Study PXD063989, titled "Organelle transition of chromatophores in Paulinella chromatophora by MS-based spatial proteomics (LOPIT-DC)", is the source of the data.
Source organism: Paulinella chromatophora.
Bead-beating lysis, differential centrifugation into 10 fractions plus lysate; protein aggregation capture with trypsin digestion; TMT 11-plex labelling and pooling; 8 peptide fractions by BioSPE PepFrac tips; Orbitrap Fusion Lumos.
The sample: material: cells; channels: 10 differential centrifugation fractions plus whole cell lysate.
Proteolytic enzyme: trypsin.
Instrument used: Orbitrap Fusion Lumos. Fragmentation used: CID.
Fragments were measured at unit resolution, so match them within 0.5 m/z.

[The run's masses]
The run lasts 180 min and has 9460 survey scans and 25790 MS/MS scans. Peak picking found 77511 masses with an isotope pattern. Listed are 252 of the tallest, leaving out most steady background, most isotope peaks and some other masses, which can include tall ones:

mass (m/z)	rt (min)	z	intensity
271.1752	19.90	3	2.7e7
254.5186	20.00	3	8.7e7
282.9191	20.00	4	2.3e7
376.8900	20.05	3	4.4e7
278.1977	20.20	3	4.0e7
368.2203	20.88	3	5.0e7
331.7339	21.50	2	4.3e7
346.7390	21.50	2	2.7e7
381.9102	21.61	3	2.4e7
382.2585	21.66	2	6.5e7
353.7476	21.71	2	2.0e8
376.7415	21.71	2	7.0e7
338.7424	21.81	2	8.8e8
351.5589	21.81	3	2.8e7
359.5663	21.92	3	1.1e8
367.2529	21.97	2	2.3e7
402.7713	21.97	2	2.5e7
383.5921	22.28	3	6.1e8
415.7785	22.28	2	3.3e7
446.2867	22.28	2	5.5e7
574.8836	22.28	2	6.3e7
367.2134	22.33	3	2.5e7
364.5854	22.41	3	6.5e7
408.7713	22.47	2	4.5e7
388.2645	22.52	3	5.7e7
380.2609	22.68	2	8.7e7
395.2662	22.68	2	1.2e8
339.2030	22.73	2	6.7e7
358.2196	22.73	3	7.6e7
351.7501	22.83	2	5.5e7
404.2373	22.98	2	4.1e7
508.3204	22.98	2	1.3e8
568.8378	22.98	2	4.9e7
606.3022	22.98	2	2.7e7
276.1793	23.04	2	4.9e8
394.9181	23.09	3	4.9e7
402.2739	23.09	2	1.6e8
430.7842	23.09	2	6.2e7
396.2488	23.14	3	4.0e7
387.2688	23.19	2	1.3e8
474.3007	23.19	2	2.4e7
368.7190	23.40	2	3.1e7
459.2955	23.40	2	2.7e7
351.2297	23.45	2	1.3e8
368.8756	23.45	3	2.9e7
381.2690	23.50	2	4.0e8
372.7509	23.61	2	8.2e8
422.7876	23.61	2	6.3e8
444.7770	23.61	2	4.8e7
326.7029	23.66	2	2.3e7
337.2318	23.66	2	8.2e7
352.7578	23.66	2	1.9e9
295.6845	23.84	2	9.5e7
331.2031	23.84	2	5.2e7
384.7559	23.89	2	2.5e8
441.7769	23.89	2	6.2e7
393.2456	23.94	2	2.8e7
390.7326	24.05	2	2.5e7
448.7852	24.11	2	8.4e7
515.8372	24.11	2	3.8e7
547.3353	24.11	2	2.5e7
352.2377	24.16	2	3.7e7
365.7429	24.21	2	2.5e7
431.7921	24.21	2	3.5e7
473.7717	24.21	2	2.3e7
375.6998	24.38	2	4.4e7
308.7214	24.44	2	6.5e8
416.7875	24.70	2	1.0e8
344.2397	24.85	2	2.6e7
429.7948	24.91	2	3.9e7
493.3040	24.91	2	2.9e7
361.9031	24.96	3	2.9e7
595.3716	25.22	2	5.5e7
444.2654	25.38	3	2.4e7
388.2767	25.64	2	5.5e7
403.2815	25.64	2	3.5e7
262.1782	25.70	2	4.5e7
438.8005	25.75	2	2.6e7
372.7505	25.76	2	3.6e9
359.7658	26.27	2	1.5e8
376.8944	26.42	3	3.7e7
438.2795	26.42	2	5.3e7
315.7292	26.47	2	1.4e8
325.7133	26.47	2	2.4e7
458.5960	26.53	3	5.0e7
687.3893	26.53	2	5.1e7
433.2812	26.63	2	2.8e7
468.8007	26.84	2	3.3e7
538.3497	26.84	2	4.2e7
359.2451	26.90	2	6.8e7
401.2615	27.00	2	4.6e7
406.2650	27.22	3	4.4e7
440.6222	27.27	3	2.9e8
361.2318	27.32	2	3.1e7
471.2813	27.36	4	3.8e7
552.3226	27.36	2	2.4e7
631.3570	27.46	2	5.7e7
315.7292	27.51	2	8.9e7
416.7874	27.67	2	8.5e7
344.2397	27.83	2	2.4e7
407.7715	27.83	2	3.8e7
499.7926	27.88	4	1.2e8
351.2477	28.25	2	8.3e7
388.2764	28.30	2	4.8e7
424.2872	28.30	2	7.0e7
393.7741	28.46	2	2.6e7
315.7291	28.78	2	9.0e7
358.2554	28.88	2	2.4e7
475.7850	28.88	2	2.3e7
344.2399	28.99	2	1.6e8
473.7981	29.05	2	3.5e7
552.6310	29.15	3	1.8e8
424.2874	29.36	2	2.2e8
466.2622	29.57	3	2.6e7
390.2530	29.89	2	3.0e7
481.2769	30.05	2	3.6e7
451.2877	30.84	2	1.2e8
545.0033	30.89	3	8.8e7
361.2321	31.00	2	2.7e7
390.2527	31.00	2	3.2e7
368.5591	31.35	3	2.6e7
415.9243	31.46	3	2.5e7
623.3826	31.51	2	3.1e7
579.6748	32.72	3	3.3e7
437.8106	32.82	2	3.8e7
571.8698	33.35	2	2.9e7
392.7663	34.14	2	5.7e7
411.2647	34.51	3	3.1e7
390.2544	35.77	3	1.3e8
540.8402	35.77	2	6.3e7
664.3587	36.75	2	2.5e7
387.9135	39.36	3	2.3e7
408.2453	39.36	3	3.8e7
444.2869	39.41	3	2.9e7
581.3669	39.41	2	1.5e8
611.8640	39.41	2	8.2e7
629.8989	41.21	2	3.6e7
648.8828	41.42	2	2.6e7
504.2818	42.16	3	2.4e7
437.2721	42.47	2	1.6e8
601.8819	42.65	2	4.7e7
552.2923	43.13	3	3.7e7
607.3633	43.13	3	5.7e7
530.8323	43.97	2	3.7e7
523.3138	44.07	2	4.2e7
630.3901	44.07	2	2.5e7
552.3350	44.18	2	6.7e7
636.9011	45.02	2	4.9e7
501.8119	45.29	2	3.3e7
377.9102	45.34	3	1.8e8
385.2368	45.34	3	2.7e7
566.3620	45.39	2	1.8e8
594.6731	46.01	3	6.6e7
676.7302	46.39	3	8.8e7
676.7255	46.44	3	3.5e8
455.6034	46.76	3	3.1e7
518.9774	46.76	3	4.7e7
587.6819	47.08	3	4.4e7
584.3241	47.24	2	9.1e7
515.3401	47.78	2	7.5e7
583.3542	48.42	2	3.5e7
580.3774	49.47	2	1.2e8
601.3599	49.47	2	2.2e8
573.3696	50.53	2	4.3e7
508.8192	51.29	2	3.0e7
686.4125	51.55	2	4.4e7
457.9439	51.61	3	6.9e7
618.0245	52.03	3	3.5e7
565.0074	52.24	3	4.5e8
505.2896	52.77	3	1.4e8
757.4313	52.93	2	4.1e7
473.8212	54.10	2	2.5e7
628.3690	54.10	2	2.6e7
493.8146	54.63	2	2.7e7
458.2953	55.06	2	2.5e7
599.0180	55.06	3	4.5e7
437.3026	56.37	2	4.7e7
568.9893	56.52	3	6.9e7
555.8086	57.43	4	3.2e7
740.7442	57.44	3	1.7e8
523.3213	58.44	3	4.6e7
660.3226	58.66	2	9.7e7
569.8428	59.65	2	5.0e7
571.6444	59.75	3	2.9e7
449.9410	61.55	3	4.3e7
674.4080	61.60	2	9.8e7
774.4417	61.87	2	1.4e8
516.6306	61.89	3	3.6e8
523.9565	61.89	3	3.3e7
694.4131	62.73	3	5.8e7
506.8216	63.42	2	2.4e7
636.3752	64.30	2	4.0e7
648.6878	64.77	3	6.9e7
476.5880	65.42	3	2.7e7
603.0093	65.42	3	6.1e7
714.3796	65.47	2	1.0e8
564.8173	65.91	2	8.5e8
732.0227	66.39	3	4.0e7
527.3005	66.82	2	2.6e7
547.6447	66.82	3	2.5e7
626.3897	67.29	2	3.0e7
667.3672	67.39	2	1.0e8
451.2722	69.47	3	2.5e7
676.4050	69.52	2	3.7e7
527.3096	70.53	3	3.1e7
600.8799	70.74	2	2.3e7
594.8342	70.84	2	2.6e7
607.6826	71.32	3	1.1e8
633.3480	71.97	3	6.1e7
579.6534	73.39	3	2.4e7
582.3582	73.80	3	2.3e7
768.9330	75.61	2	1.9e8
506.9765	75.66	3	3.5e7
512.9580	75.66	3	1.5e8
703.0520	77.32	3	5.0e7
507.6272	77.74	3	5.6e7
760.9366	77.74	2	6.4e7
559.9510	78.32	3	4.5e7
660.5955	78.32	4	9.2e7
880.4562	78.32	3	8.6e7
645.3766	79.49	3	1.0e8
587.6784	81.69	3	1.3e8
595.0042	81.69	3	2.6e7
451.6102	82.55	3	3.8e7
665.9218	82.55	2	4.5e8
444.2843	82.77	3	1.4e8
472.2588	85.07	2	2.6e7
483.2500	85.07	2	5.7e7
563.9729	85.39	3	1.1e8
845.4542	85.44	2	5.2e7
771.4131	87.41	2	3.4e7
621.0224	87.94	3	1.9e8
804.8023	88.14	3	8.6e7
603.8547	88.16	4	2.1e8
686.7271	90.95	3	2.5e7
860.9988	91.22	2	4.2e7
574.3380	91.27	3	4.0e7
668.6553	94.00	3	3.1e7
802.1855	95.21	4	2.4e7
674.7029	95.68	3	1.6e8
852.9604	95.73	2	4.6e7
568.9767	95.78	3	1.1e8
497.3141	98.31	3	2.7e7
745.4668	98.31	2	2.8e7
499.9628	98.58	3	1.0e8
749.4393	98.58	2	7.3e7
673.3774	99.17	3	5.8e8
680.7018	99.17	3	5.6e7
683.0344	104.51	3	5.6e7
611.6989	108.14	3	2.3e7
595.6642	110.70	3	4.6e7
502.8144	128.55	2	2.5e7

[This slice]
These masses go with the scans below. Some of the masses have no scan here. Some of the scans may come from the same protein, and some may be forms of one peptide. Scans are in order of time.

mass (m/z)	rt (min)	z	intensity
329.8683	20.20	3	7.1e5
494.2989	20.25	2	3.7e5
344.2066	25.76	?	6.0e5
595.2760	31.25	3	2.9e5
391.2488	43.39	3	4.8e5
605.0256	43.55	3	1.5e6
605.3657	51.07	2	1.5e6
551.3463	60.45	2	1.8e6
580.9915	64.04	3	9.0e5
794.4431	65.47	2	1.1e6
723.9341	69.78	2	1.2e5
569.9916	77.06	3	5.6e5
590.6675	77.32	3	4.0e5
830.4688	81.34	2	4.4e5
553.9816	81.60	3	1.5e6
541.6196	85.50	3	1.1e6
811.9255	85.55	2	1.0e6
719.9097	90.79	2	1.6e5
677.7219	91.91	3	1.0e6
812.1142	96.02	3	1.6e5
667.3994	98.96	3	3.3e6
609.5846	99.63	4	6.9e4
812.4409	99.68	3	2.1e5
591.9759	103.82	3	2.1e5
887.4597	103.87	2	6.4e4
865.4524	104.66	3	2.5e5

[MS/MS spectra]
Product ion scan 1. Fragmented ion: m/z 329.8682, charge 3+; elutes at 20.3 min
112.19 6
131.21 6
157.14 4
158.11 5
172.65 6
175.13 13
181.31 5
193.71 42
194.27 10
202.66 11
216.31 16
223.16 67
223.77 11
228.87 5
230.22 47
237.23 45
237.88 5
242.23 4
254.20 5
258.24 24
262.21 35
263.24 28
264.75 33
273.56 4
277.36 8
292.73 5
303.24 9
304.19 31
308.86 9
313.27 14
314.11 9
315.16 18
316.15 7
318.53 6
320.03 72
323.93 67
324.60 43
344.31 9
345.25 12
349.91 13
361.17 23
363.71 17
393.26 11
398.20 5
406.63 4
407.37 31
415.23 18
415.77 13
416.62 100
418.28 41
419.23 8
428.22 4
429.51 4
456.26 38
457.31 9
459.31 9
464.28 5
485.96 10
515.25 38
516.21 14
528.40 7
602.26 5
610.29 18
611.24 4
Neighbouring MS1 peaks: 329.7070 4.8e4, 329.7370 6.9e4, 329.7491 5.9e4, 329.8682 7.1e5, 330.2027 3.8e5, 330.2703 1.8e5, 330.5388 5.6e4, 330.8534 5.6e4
Interpreted peaks: y1-H2O at 157.14; y1-NH3 at 158.11; y1 at 175.13; b1 2+ at 193.71; b2 2+ at 237.23; y5 2+ at 258.24; y2 at 262.21; precursor-H2O 3+ at 323.93; y3 at 361.17; b5 2+ at 363.71; b6 2+ at 407.37; y4 at 418.28; y4 iso1 at 419.23; y5 at 515.25; y5 iso1 at 516.21; y6 at 602.26
Plausible peptides:
1. (+229.16)-RSPGVSR 98%
Protein: Large ribosomal subunit protein bL33c (rpl33, B1X3H9, Paulinella chromatophora)

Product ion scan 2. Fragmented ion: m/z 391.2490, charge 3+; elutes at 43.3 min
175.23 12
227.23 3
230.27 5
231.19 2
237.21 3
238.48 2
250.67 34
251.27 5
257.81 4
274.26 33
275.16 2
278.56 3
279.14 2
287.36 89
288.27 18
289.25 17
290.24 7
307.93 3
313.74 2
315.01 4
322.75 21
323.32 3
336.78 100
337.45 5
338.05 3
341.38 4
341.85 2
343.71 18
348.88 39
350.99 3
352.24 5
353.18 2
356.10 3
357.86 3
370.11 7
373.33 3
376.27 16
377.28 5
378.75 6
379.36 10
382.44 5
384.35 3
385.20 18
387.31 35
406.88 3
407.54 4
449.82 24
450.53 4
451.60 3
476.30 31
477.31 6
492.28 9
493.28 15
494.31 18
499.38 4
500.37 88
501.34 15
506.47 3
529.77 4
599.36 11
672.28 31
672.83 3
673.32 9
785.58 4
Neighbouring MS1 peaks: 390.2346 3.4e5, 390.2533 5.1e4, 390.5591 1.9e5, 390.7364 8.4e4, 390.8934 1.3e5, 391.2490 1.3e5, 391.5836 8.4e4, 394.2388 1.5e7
Interpreted peaks: y1 at 175.23; b2 at 237.21; y4 2+ at 250.67; y2 at 274.26; b6 2+ at 287.36; b7 2+ at 336.78; y6 2+ at 348.88; y3 at 387.31; b9 2+ at 449.82; b5 at 476.30; b5 iso1 at 477.31; b10 2+ at 499.38; y4 at 500.37; y4 iso1 at 501.34; y5 at 599.36; b7 at 672.28; b8 at 785.58
Plausible peptides:
1. VHAPAPVLLVR 99%
Protein: UspA domain-containing protein (PCC_0638, B1X544, Paulinella chromatophora)

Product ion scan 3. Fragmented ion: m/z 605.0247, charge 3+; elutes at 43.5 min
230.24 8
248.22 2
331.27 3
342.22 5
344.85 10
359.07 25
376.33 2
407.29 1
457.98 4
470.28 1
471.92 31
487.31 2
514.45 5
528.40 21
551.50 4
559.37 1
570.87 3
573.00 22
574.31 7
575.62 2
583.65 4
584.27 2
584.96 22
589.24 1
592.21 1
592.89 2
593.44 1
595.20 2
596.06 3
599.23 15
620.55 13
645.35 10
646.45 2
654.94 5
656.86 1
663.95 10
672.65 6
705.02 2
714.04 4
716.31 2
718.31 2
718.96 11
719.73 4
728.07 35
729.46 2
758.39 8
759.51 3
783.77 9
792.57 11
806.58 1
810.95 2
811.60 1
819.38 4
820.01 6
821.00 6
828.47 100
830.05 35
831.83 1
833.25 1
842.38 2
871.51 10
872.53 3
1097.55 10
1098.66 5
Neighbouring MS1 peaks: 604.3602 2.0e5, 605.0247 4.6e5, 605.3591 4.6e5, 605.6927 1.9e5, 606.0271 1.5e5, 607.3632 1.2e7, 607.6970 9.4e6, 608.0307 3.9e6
Interpreted peaks: a1 at 331.27; y3-NH3 at 342.22; b4 2+ at 471.92; y4 at 487.31; b5 2+ at 528.40; y5 at 574.31; b6 2+ at 584.96; precursor-H2O 3+ at 599.23; b7 2+ at 620.55; y6 at 645.35; y6 iso1 at 646.45; b8-H2O 2+ at 654.94; b8 2+ at 663.95; b9-H2O 2+ or y11-H2O 2+ at 718.96; y11 2+ or b9 2+ at 728.07; y7 at 758.39; y7 iso1 at 759.51; b11 2+ at 820.01; y8 at 871.51; y8 iso1 at 872.53; y10 at 1097.55; y10 iso1 at 1098.66
Plausible peptides:
1. (+229.16)-EK(+229.16)PELLASQPSR 99%
Protein: signal-recognition-particle GTPase (ffh, B1X3Q8, Paulinella chromatophora)

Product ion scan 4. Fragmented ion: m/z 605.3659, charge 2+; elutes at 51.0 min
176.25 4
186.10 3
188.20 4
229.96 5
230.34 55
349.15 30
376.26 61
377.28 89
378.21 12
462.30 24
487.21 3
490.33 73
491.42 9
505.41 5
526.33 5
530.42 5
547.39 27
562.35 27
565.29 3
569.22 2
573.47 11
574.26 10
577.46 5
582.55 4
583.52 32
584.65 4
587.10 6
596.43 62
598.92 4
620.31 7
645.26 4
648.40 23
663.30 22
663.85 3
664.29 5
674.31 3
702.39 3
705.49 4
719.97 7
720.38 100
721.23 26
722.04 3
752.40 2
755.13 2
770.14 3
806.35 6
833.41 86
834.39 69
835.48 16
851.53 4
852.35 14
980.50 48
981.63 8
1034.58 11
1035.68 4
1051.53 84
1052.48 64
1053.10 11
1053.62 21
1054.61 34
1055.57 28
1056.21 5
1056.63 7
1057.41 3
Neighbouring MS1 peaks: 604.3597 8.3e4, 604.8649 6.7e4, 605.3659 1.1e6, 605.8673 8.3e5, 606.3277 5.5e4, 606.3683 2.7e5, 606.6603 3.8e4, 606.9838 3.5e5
Interpreted peaks: a1 at 349.15; y1 at 376.26; b1 at 377.28; b1 iso1 at 378.21; a2 at 462.30; y2-H2O at 487.21; b2 at 490.33; b2 iso1 at 491.42; y2 at 505.41; b3 at 547.39; y3 at 562.35; precursor-H2O 2+ at 596.43; b4 at 648.40; y4 at 663.30; y5-H2O at 702.39; b5 at 705.49; y5 at 720.38; y5 iso1 at 721.23; y6 at 833.41
Plausible peptides:
1. (+229.16)-FIGTGEK(+229.16) 99%
Protein: signal-recognition-particle GTPase (ffh, B1X3Q8, Paulinella chromatophora)

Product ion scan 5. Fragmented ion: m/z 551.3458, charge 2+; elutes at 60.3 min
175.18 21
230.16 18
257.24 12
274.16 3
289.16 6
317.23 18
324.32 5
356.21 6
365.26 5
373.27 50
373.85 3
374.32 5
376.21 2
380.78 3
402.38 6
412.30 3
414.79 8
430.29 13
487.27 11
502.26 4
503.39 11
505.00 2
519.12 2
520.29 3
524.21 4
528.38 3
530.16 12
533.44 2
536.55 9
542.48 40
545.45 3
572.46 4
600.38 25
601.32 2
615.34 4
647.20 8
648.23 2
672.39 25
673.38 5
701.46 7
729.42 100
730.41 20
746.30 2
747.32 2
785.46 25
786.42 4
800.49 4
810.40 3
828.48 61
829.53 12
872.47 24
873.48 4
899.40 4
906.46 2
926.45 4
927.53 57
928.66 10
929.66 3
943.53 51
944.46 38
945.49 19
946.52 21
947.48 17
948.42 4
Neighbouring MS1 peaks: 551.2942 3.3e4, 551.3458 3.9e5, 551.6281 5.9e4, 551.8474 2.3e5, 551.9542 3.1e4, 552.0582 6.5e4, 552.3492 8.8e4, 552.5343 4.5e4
Interpreted peaks: y1 at 175.18; y2-NH3 at 257.24; y2 at 274.16; a1 at 289.16; b1 at 317.23; y3-NH3 at 356.21; y3 at 373.27; a2 at 402.38; b2-H2O at 412.30; b2 at 430.29; b3 at 487.27; y4 at 502.26; precursor-H2O 2+ at 542.48; b4 at 600.38; b4 iso1 at 601.32; y5 at 615.34; y6 at 672.39; y6 iso1 at 673.38; a5 at 701.46; b5 at 729.42; b5 iso1 at 730.41; y7 at 785.46; y7 iso1 at 786.42; a6 at 800.49; b6-H2O at 810.40; b6 at 828.48; b6 iso1 at 829.53; b7 at 927.53; b7 iso1 at 928.66
Plausible peptides:
1. (+229.16)-SIGIEVVR 99%
Protein: signal-recognition-particle GTPase (ffh, B1X3Q8, Paulinella chromatophora)

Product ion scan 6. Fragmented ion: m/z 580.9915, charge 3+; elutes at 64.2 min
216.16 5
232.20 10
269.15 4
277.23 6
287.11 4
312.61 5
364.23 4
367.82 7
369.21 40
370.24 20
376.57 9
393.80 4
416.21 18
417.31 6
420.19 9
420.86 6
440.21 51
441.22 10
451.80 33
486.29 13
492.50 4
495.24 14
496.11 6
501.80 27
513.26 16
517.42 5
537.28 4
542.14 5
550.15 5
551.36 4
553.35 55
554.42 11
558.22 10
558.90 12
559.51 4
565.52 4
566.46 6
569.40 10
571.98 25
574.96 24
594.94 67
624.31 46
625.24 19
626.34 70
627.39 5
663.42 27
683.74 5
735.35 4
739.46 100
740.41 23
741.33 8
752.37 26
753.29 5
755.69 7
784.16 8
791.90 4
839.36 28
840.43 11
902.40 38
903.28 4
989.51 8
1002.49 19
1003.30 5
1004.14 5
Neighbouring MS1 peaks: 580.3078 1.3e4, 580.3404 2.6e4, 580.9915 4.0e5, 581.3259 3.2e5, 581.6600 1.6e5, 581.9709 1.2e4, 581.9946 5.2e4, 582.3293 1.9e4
Interpreted peaks: y2 at 232.20; y5 2+ at 277.23; y6 2+ at 312.61; y3 at 369.21; y7 2+ at 376.57; b2 at 416.21; b2 iso1 at 417.31; y8 2+ at 420.19; y4 at 440.21; y4 iso1 at 441.22; b6 2+ at 451.80; b7-H2O 2+ at 486.29; b3-H2O or b7 2+ at 495.24; y9 2+ at 501.80; b3 at 513.26; y5 at 553.35; y5 iso1 at 554.42; y10 2+ at 558.22; b8 2+ at 559.51; precursor-H2O 3+ at 574.96; b9 2+ at 594.94; y6 at 624.31; y6 iso1 at 625.24; b4 at 626.34; b4 iso1 at 627.39; y12 2+ at 663.42; y7-NH3 at 735.35; b5 at 739.46; b5 iso1 at 740.41; y7 at 752.37; y7 iso1 at 753.29; y8 at 839.36; y8 iso1 at 840.43; b6 at 902.40; b6 iso1 at 903.28; b7 at 989.51; y9 at 1002.49; y9 iso1 at 1003.30
Plausible peptides:
1. (+229.16)-ADPILYSQALAHGR 99%
Protein: Large ribosomal subunit protein uL22c (rpl22, B1X503, Paulinella chromatophora)

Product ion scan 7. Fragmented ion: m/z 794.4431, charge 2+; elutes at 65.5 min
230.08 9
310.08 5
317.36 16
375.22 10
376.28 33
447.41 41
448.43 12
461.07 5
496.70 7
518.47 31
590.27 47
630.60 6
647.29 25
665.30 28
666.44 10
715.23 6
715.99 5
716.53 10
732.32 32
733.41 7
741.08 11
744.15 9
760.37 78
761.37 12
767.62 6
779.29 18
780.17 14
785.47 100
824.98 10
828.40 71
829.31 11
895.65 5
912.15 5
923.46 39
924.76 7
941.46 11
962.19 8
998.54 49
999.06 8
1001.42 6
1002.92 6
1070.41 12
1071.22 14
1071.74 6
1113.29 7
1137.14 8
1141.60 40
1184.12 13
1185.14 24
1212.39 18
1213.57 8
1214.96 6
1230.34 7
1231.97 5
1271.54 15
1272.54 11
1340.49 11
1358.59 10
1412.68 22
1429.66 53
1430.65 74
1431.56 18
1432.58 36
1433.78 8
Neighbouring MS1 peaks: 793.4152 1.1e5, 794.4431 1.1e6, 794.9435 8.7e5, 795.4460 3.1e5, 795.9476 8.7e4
Interpreted peaks: b1 at 317.36; y1 or a2 at 376.28; y2 at 447.41; y2 iso1 at 448.43; b3 at 461.07; y3 at 518.47; b4 at 590.27; b5 at 647.29; y4 at 665.30; y4 iso1 at 666.44; b6 at 760.37; b6 iso1 at 761.37; precursor-H2O 2+ at 785.47; y5 at 828.40; y5 iso1 at 829.31; b7 at 923.46; y6 at 941.46; y7 at 998.54; b8 at 1070.41; b9 at 1141.60; b10 at 1212.39; b10 iso1 at 1213.57; y10 at 1271.54; y10 iso1 at 1272.54
Plausible peptides:
1. (+229.16)-SSGEGIYFAAK(+229.16) 99%
Protein: Geranylgeranyl diphosphate reductase, chloroplastic (PCC_0262, B1X442, Paulinella chromatophora)

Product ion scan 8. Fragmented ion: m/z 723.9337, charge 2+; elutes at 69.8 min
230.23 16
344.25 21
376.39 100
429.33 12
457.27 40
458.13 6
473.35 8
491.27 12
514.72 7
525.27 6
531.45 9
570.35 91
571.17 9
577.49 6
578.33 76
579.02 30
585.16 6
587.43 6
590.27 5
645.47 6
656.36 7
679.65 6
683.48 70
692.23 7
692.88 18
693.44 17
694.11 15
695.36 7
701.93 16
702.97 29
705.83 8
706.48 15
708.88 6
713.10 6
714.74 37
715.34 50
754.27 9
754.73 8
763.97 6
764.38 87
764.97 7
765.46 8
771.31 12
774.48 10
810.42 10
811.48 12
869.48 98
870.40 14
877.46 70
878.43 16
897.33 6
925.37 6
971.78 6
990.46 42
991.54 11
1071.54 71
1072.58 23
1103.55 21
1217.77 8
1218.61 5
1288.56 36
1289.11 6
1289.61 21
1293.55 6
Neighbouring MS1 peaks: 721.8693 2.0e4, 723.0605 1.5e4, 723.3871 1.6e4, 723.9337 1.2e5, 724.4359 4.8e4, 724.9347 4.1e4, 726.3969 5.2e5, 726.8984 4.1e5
Interpreted peaks: b1 at 344.25; y1 at 376.39; a2 at 429.33; b2 at 457.27; b2 iso1 at 458.13; y2-H2O at 473.35; y2 at 491.27; b3 at 570.35; b3 iso1 at 571.17; y3 at 578.33; b4 at 683.48; y4 at 693.44; precursor-H2O 2+ at 714.74; y5 at 764.38; b6 at 869.48; b6 iso1 at 870.40; y6 at 877.46; y6 iso1 at 878.43; y7 at 990.46; y7 iso1 at 991.54; b8 at 1071.54; b8 iso1 at 1072.58; y8 at 1103.55
Plausible peptides:
1. (+229.16)-NLLIADSDK(+229.16) 99%
Protein: UspA domain-containing protein (PCC_0638, B1X544, Paulinella chromatophora)

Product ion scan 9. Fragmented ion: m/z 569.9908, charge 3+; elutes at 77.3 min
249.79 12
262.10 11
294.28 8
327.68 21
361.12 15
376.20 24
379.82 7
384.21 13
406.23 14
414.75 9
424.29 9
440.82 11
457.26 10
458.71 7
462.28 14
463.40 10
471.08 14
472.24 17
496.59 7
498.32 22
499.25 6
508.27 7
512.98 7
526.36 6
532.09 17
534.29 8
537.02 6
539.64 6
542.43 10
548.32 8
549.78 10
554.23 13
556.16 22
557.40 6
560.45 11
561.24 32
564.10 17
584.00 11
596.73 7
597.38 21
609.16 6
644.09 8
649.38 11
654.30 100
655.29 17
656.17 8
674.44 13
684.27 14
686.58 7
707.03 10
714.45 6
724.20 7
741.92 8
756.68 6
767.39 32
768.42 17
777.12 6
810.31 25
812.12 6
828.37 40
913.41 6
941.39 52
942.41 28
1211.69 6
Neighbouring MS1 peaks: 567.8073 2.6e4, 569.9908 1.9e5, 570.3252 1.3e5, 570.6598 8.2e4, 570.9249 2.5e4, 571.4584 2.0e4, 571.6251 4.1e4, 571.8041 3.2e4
Interpreted peaks: y4 2+ at 249.79; y2 at 262.10; y8 3+ at 294.28; y6 2+ at 327.68; y3 at 361.12; y7 2+ at 384.21; y8 2+ at 440.82; b7-H2O 2+ at 462.28; b7 2+ at 471.08; b2 at 472.24; y4 at 498.32; y4 iso1 at 499.25; y10 2+ at 512.98; b9 2+ at 556.16; y11-H2O 2+ at 561.24; precursor-H2O 3+ at 564.10; y5 at 597.38; y6 at 654.30; y6 iso1 at 655.29; b11 2+ at 674.44; b4 at 684.27; y7 or b13 2+ at 767.39; b6-H2O at 810.31; b6 at 828.37; b7 at 941.39; b7 iso1 at 942.41
Plausible peptides:
1. (+229.16)-EIPN(+0.98)GSLIGVHVSR 95%
Protein: UspA domain-containing protein (PCC_0638, B1X544, Paulinella chromatophora)

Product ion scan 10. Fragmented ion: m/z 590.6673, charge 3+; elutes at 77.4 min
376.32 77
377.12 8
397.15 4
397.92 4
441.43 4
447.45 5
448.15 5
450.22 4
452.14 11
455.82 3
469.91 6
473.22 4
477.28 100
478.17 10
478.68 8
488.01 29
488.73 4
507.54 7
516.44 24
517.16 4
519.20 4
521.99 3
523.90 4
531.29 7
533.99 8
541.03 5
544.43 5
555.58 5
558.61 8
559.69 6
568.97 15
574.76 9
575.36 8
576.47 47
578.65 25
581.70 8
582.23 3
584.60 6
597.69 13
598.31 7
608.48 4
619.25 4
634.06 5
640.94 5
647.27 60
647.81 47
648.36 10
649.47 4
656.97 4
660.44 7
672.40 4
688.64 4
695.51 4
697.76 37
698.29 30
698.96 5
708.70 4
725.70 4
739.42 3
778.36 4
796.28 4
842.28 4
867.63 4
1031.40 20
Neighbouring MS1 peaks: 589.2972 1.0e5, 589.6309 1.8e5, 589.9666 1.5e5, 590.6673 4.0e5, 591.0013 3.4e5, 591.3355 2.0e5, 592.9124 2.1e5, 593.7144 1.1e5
Interpreted peaks: y1 at 376.32; b2 at 448.15; b7 2+ at 452.14; y7 2+ at 469.91; y2 at 477.28; y2 iso1 at 478.17; b8-H2O 2+ at 478.68; b8 2+ at 488.01; b9 2+ at 516.44; y3 at 576.47; b10 2+ at 597.69; b11 2+ at 647.27; b4 at 660.44; b12 2+ at 698.29; y4 at 739.42; y6 at 867.63; b9 at 1031.40
Plausible peptides:
1. (+229.16)-M(+15.99)ALVGDAAGYVTK(+229.16) 99%
Protein: Geranylgeranyl diphosphate reductase, chloroplastic (PCC_0262, B1X442, Paulinella chromatophora)

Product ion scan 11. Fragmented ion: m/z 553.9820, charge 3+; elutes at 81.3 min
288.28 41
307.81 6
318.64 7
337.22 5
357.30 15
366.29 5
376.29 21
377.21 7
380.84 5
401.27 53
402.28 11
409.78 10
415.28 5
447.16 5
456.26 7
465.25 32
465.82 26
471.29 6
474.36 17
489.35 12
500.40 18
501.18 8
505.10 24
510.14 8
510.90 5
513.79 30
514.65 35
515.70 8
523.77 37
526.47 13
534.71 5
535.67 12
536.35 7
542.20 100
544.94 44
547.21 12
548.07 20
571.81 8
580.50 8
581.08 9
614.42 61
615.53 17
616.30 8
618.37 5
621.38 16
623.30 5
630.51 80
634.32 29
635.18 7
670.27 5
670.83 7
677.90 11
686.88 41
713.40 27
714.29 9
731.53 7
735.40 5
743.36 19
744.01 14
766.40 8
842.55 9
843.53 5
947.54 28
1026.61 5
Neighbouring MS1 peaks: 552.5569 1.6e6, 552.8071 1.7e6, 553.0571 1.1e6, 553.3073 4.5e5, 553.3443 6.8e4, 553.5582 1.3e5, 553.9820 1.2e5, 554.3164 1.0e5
Interpreted peaks: y2 at 288.28; y5 2+ at 307.81; y6 2+ at 357.30; y3 at 401.27; y3 iso1 at 402.28; b6 2+ at 409.78; y8-H2O 2+ at 456.26; y8 2+ at 465.25; b7 2+ at 474.36; y4 at 500.40; y9 2+ at 513.79; b8 2+ at 523.77; b3 at 547.21; precursor-H2O 3+ at 548.07; b9-H2O 2+ at 571.81; b9 2+ at 581.08; y5 at 614.42; y5 iso1 at 615.53; b10-H2O 2+ at 621.38; b10 2+ at 630.51; b4 at 634.32; b4 iso1 at 635.18; b11-H2O 2+ at 677.90; b11 2+ at 686.88; y6 or b5-H2O at 713.40; b5 at 731.53; b12 2+ at 743.36; y7 at 842.55; y7 iso1 at 843.53; b7 at 947.54; y9 at 1026.61
Plausible peptides:
1. (+229.16)-LGM(+15.99)SPSEVNVIIR 99%
Protein: UspA domain-containing protein (PCC_0638, B1X544, Paulinella chromatophora)

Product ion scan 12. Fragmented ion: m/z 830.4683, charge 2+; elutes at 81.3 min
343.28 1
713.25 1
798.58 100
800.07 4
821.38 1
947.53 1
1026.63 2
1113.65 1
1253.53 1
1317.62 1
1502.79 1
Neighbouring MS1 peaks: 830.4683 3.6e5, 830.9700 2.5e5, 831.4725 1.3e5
Interpreted peaks: b1 at 343.28; b7 at 947.53; y9 at 1026.63; y10 at 1113.65
Plausible peptides:
1. (+229.16)-LGM(+15.99)SPSEVNVIIR 90%
Protein: UspA domain-containing protein (PCC_0638, B1X544, Paulinella chromatophora)

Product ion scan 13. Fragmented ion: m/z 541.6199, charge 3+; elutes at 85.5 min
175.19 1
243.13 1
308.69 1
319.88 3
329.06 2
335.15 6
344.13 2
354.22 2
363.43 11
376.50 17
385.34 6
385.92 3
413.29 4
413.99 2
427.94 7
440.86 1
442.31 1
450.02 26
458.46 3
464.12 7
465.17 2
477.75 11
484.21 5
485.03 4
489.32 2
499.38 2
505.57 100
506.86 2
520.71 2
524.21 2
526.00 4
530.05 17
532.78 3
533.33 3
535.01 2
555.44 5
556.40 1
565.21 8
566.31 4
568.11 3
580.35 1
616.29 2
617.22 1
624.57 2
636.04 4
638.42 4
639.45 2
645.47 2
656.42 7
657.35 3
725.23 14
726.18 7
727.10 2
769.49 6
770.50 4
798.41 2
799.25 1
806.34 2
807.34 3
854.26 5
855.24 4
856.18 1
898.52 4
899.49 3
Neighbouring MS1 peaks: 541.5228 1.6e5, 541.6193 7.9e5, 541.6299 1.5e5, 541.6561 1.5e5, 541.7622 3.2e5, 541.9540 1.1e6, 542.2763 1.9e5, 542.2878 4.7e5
Interpreted peaks: y2 at 335.15; y5 2+ at 363.43; b5-H2O 2+ at 376.50; b5 2+ at 385.34; b6 2+ at 450.02; y3 at 464.12; y3 iso1 at 465.17; y7 2+ at 484.21; b7 2+ at 530.05; b3 at 555.44; b3 iso1 at 556.40; y4 at 565.21; y4 iso1 at 566.31; b4-H2O at 638.42; b4-H2O iso1 at 639.45; b4 at 656.42; b4 iso1 at 657.35; y5 at 725.23; y5 iso1 at 726.18; b5 at 769.49; b5 iso1 at 770.50; y6 at 854.26; y6 iso1 at 855.24; b6 at 898.52; b6 iso1 at 899.49
Plausible peptides:
1. (+229.16)-LVITLEC(+57.02)TEC(+57.02)R 99%
Protein: Large ribosomal subunit protein bL33c (rpl33, B1X3H9, Paulinella chromatophora)

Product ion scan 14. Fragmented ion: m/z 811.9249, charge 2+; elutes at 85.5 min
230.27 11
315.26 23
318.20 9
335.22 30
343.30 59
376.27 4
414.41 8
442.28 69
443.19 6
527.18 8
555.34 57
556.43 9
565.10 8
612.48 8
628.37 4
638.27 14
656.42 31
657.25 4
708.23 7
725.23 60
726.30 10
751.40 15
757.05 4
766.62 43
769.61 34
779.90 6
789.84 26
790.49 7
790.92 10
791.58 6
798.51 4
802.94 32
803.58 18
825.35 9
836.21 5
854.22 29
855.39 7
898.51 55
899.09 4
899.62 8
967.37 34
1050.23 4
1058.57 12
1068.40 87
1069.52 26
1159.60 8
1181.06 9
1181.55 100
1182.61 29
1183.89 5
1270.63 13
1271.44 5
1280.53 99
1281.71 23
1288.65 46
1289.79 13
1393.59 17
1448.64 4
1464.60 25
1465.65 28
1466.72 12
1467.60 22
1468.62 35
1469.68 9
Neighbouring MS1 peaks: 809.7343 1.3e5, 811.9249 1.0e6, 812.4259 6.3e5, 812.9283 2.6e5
Same neutral mass as scan 13, at another charge and at about the same time. The peaks in common include scan 13's b3, b4, b5, b6, y2, y4, y5 and y6.
Interpreted peaks: a1 at 315.26; y2 at 335.22; b1 at 343.30; a2 at 414.41; b2 at 442.28; b2 iso1 at 443.19; b3 at 555.34; b3 iso1 at 556.43; y4 at 565.10; a4 at 628.37; b4-H2O at 638.27; b4 at 656.42; b4 iso1 at 657.25; y5-NH3 at 708.23; y5 at 725.23; y5 iso1 at 726.30; b5-H2O at 751.40; b5 at 769.61; precursor-H2O 2+ at 802.94; y6-H2O at 836.21; y6 at 854.22; y6 iso1 at 855.39; b6 at 898.51; y7 at 967.37; b7 at 1058.57; y8 at 1068.40; y8 iso1 at 1069.52; b8 at 1159.60; y9 at 1181.55; y9 iso1 at 1182.61; b9-H2O at 1270.63; b9-H2O iso1 at 1271.44; y10 at 1280.53; y10 iso1 at 1281.71; b9 at 1288.65; b9 iso1 at 1289.79; b10 at 1448.64
Plausible peptides:
1. (+229.16)-LVITLEC(+57.02)TEC(+57.02)R 99%
Protein: Large ribosomal subunit protein bL33c (rpl33, B1X3H9, Paulinella chromatophora)

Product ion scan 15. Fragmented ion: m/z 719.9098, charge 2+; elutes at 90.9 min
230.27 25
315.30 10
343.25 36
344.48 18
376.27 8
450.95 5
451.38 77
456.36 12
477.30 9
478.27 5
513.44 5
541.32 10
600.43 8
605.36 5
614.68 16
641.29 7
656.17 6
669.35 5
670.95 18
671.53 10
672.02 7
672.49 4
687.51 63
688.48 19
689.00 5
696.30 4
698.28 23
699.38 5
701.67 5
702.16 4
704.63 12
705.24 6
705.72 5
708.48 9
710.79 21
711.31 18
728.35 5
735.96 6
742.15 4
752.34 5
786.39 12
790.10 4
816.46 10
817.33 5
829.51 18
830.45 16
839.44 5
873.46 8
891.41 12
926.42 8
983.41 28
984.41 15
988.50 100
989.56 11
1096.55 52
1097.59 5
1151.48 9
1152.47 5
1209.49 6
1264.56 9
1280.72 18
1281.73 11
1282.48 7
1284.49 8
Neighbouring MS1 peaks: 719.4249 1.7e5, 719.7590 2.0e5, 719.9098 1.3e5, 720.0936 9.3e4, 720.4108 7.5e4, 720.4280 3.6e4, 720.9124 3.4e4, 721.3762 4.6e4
Interpreted peaks: a1 at 315.30; b1 at 343.25; y3 at 451.38; b2 at 456.36; b3 at 513.44; b4 at 600.43; b5-H2O at 669.35; b5 at 687.51; b5 iso1 at 688.48; precursor-H2O 2+ at 710.79; y6 at 752.34; b6 at 786.39; y7 at 839.44; b7 at 873.46; y8 at 926.42; y9 at 983.41; y9 iso1 at 984.41; b8 at 988.50; b8 iso1 at 989.56; y10 at 1096.55; y10 iso1 at 1097.59; b9 at 1151.48; b9 iso1 at 1152.47; b10 at 1264.56
Plausible peptides:
1. (+229.16)-LLGSSVSDYIR 99%
Protein: UspA domain-containing protein (PCC_0638, B1X544, Paulinella chromatophora)

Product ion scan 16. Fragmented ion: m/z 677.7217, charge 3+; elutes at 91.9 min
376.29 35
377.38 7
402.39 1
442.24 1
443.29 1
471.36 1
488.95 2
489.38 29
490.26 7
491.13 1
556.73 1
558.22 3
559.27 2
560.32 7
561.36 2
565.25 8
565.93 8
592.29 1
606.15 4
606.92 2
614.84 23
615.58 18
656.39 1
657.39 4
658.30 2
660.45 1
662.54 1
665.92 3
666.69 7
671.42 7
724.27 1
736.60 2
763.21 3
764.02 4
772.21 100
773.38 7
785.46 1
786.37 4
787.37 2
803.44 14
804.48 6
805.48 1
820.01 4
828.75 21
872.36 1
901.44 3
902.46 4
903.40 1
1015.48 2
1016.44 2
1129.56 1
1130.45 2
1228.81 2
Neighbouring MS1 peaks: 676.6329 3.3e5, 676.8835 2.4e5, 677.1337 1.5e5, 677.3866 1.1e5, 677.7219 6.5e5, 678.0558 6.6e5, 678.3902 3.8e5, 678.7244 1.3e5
Interpreted peaks: y1 at 376.29; y1 iso1 at 377.38; y2 at 489.38; y2 iso1 at 490.26; b4 at 558.22; b4 iso1 at 559.27; y3 at 560.32; y3 iso1 at 561.36; b9 2+ at 565.25; b10 2+ at 614.84; y4-NH3 at 657.39; y4-NH3 iso1 at 658.30; b5 at 671.42; b13 2+ or b6 at 772.21; y5-NH3 at 786.37; y5-NH3 iso1 at 787.37; y5 at 803.44; y5 iso1 at 804.48; b14 2+ at 828.75; b7 at 901.44; y6 at 902.46; y6 iso1 at 903.40; b10 at 1228.81
Plausible peptides:
1. (+229.16)-GLSAITENNVENALK(+229.16) 99%
Protein: signal-recognition-particle GTPase (ffh, B1X3Q8, Paulinella chromatophora)

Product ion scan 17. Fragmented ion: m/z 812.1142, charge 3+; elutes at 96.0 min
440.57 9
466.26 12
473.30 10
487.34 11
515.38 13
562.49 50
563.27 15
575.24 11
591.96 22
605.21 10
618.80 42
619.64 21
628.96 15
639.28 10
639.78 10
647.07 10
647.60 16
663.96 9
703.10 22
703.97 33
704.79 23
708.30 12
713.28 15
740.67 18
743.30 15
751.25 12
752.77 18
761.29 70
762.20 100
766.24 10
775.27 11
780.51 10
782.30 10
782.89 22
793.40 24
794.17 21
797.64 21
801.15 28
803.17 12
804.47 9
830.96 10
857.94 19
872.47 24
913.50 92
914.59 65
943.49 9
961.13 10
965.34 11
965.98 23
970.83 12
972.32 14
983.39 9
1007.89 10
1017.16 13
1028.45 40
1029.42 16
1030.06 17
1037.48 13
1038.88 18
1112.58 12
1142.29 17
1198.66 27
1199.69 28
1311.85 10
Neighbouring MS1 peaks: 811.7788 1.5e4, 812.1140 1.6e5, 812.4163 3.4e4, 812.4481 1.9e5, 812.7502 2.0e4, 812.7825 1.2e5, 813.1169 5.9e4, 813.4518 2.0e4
Interpreted peaks: b3 at 487.34; y4 at 515.38; b9 2+ at 562.49; b10 2+ at 618.80; b11 2+ or y12-H2O 2+ at 647.60; b12 2+ at 703.97; y13 2+ at 713.28; b6 at 743.30; b13 2+ at 761.29; y14 2+ at 782.30; b7 at 872.47; y8 at 913.50; y8 iso1 at 914.59; b18 2+ at 1017.16; y9 at 1028.45; y9 iso1 at 1029.42; y11 at 1198.66; y12 at 1311.85
Plausible peptides:
1. (+229.16)-SAVANAEHNLGLDPSTLIINR 98%
Protein: Large ribosomal subunit protein uL22c (rpl22, B1X503, Paulinella chromatophora)

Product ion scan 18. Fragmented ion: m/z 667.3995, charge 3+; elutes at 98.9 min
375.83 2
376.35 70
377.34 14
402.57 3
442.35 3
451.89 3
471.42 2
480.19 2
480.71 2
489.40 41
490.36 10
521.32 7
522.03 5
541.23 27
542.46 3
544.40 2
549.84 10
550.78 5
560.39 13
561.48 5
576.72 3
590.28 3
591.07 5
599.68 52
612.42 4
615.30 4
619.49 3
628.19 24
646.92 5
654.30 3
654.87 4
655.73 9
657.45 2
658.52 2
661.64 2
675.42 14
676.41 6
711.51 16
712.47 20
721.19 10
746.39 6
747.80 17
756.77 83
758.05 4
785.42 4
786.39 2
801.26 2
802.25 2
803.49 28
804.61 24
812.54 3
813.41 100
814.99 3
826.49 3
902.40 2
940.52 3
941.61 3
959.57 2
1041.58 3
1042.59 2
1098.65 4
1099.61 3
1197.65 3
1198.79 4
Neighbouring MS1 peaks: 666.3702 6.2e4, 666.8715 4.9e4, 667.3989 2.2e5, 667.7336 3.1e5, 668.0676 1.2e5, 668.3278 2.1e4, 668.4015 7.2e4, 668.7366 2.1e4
Interpreted peaks: y1 at 376.35; y1 iso1 at 377.34; b2 at 442.35; y2 at 489.40; y2 iso1 at 490.36; b8 2+ at 521.32; b9 2+ at 549.84; y3 at 560.39; y3 iso1 at 561.48; b10 2+ at 599.68; b4 at 612.42; b11 2+ at 628.19; y4-H2O at 657.45; y4 at 675.42; y4 iso1 at 676.41; b5 at 711.51; b13 2+ at 721.19; y5 at 746.39; b14 2+ at 756.77; y6 at 803.49; b15 2+ at 813.41; b6 at 826.49; b7 at 940.52; y8 at 959.57; b8 at 1041.58; b9 at 1098.65; b9 iso1 at 1099.61; b10 at 1197.65
Plausible peptides:
1. (+229.16)-VLVAVDNTGVGADALK(+229.16) 99%
Protein: UspA domain-containing protein (PCC_0638, B1X544, Paulinella chromatophora)

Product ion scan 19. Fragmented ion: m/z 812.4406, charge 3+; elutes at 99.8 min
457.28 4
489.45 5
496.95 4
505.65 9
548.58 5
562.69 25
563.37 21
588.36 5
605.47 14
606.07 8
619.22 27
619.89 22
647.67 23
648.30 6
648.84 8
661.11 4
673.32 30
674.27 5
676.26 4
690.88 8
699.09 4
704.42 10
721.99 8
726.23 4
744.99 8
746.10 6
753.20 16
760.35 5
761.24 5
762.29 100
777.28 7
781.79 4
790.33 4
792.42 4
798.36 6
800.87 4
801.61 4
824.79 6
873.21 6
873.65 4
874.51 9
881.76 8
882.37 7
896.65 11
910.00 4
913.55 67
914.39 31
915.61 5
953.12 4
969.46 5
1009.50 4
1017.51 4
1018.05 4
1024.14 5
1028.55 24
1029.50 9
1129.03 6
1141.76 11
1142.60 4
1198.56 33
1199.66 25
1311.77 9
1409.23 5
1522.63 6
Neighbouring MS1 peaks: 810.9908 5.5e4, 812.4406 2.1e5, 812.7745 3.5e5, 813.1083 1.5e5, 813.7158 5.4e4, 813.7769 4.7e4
Against scan 17, this peptide measures about 0.98 Da heavier. The peaks in common include scan 17's b10 2+, b18 2+, y8, y9, y11 and y12.
Interpreted peaks: y8 2+ at 457.28; b8 2+ at 505.65; b10 2+ at 619.22; b11 2+ or y12-H2O 2+ at 647.67; b5 at 673.32; b5 iso1 at 674.27; b12 2+ or y13-H2O 2+ at 704.42; b13-H2O 2+ or b13-NH3 2+ at 753.20; b13 2+ at 762.29; y8 at 913.55; y8 iso1 at 914.39; b18 2+ at 1017.51; y9 at 1028.55; y9 iso1 at 1029.50; y10 at 1141.76; y10 iso1 at 1142.60; y11 at 1198.56; y11 iso1 at 1199.66; y12 at 1311.77; b13 at 1522.63
Plausible peptides:
1. (+229.16)-SAVAN(+0.98)AEHNLGLDPSTLIINR 90%
Protein: Large ribosomal subunit protein uL22c (rpl22, B1X503, Paulinella chromatophora)

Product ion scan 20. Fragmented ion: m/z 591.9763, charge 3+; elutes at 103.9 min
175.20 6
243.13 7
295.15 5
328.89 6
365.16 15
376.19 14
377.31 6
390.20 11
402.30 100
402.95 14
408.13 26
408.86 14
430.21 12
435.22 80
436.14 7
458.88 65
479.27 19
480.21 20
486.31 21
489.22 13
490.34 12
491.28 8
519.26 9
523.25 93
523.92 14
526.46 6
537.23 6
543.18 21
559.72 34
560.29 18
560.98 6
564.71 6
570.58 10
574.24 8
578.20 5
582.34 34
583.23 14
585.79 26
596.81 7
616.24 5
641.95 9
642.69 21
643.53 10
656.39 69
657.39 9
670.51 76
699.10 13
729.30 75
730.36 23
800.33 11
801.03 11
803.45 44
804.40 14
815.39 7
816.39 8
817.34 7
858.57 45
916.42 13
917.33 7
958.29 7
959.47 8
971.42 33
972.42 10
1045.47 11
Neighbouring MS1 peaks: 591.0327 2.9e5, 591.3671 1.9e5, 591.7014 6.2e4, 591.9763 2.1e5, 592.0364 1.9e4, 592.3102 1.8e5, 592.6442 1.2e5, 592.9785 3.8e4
Interpreted peaks: y1 at 175.20; y5 2+ at 365.16; a2 at 402.30; b2 at 430.21; y3 at 435.22; y3 iso1 at 436.14; b6 2+ at 458.88; y7 2+ at 486.31; b7 2+ at 523.25; b3 at 543.18; y8 2+ at 559.72; y4 at 582.34; y4 iso1 at 583.23; b8 2+ at 596.81; y9 2+ at 616.24; b4 at 656.39; b4 iso1 at 657.39; b9 2+ at 670.51; y5 at 729.30; y5 iso1 at 730.36; b11 2+ at 800.33; b5 at 803.45; b5 iso1 at 804.40; b6 at 916.42; b6 iso1 at 917.33; y7 at 971.42; y7 iso1 at 972.42; b7 at 1045.47
Plausible peptides:
1. (+229.16)-EALIM(+15.99)LEFM(+15.99)PYR 99%
Protein: Large ribosomal subunit protein uL22c (rpl22, B1X503, Paulinella chromatophora)

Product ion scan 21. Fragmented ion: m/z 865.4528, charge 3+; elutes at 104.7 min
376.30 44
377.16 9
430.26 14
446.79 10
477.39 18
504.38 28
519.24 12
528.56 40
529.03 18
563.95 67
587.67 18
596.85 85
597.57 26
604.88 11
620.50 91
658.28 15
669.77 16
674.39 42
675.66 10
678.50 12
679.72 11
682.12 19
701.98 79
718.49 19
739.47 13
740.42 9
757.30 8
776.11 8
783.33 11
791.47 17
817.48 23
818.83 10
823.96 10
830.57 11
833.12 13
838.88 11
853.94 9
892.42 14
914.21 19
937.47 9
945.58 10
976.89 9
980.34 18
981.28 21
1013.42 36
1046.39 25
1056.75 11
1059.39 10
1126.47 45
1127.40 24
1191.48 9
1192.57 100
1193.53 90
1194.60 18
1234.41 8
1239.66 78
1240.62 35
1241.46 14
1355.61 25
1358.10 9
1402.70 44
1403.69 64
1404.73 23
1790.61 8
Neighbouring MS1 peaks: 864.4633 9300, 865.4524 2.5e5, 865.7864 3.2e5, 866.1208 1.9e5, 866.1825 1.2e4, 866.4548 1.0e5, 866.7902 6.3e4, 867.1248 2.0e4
Interpreted peaks: y1 at 376.30; y1 iso1 at 377.16; b2 at 430.26; y2 at 504.38; b8 2+ at 563.95; y8 2+ at 596.85; b9 2+ at 620.50; y4 at 674.39; y9 2+ at 678.50; b10 2+ at 701.98; b6 at 892.42; b16 2+ at 1046.39; b8 at 1126.47; b8 iso1 at 1127.40; y8 at 1192.57; y8 iso1 at 1193.53; b9 at 1239.66; b9 iso1 at 1240.62; y9 at 1355.61; b10 at 1402.70
Plausible peptides:
1. (+229.16)-SIPSDYYAIYPEYEGLQK(+229.16) 90%
Protein: Aminotransferase class-I (PCC_0345, B1X4B7, Paulinella chromatophora)

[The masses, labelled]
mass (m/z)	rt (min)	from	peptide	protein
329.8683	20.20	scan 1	(+229.16)-RSPGVSR	rpl33
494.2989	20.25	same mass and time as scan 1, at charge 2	(+229.16)-RSPGVSR	rpl33
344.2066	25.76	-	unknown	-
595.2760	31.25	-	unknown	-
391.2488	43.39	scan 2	VHAPAPVLLVR	UspA domain-containing protein (B1X544)
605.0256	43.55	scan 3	(+229.16)-EK(+229.16)PELLASQPSR	ffh
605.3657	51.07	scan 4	(+229.16)-FIGTGEK(+229.16)	ffh
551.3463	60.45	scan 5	(+229.16)-SIGIEVVR	ffh
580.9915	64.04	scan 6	(+229.16)-ADPILYSQALAHGR	rpl22
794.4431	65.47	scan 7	(+229.16)-SSGEGIYFAAK(+229.16)	Geranylgeranyl diphosphate reductase, chloroplastic (B1X442)
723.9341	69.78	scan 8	(+229.16)-NLLIADSDK(+229.16)	UspA domain-containing protein (B1X544)
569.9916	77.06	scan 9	(+229.16)-EIPN(+0.98)GSLIGVHVSR	UspA domain-containing protein (B1X544)
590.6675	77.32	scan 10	(+229.16)-M(+15.99)ALVGDAAGYVTK(+229.16)	Geranylgeranyl diphosphate reductase, chloroplastic (B1X442)
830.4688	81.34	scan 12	(+229.16)-LGM(+15.99)SPSEVNVIIR	UspA domain-containing protein (B1X544)
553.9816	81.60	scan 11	(+229.16)-LGM(+15.99)SPSEVNVIIR	UspA domain-containing protein (B1X544)
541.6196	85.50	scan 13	(+229.16)-LVITLEC(+57.02)TEC(+57.02)R	rpl33
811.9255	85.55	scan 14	(+229.16)-LVITLEC(+57.02)TEC(+57.02)R	rpl33
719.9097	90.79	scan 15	(+229.16)-LLGSSVSDYIR	UspA domain-containing protein (B1X544)
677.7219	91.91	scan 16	(+229.16)-GLSAITENNVENALK(+229.16)	ffh
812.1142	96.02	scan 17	(+229.16)-SAVANAEHNLGLDPSTLIINR	rpl22
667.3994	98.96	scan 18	(+229.16)-VLVAVDNTGVGADALK(+229.16)	UspA domain-containing protein (B1X544)
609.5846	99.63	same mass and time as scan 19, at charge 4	(+229.16)-SAVAN(+0.98)AEHNLGLDPSTLIINR	rpl22
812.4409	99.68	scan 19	(+229.16)-SAVAN(+0.98)AEHNLGLDPSTLIINR	rpl22
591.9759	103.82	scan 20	(+229.16)-EALIM(+15.99)LEFM(+15.99)PYR	rpl22
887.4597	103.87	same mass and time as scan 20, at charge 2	(+229.16)-EALIM(+15.99)LEFM(+15.99)PYR	rpl22
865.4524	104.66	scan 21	(+229.16)-SIPSDYYAIYPEYEGLQK(+229.16)	Aminotransferase class-I (B1X4B7)

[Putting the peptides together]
- Scans 1, 13 and 14: 2 peptides of Large ribosomal subunit protein bL33c (rpl33, B1X3H9, Paulinella chromatophora). These scans cover residues 9-19 and 25-31 of its 64 residues.
- Scans 2, 8, 9, 11, 12, 15 and 18: 6 peptides of UspA domain-containing protein (PCC_0638, B1X544, Paulinella chromatophora). These scans cover residues 4-12, 65-77, 142-157, 165-178 and 255-276 of its 284 residues.
- Scans 3, 4, 5 and 16: 4 peptides of signal-recognition-particle GTPase (ffh, B1X3Q8, Paulinella chromatophora). These scans cover residues 18-32, 59-66, 271-277 and 386-397 of its 481 residues.
- Scans 6, 17, 19 and 20: 3 peptides of Large ribosomal subunit protein uL22c (rpl22, B1X503, Paulinella chromatophora). These scans cover residues 2-15, 38-49 and 60-80 of its 118 residues.
- Scans 7 and 10: 2 peptides of Geranylgeranyl diphosphate reductase, chloroplastic (PCC_0262, B1X442, Paulinella chromatophora). These scans cover residues 273-296 of its 456 residues.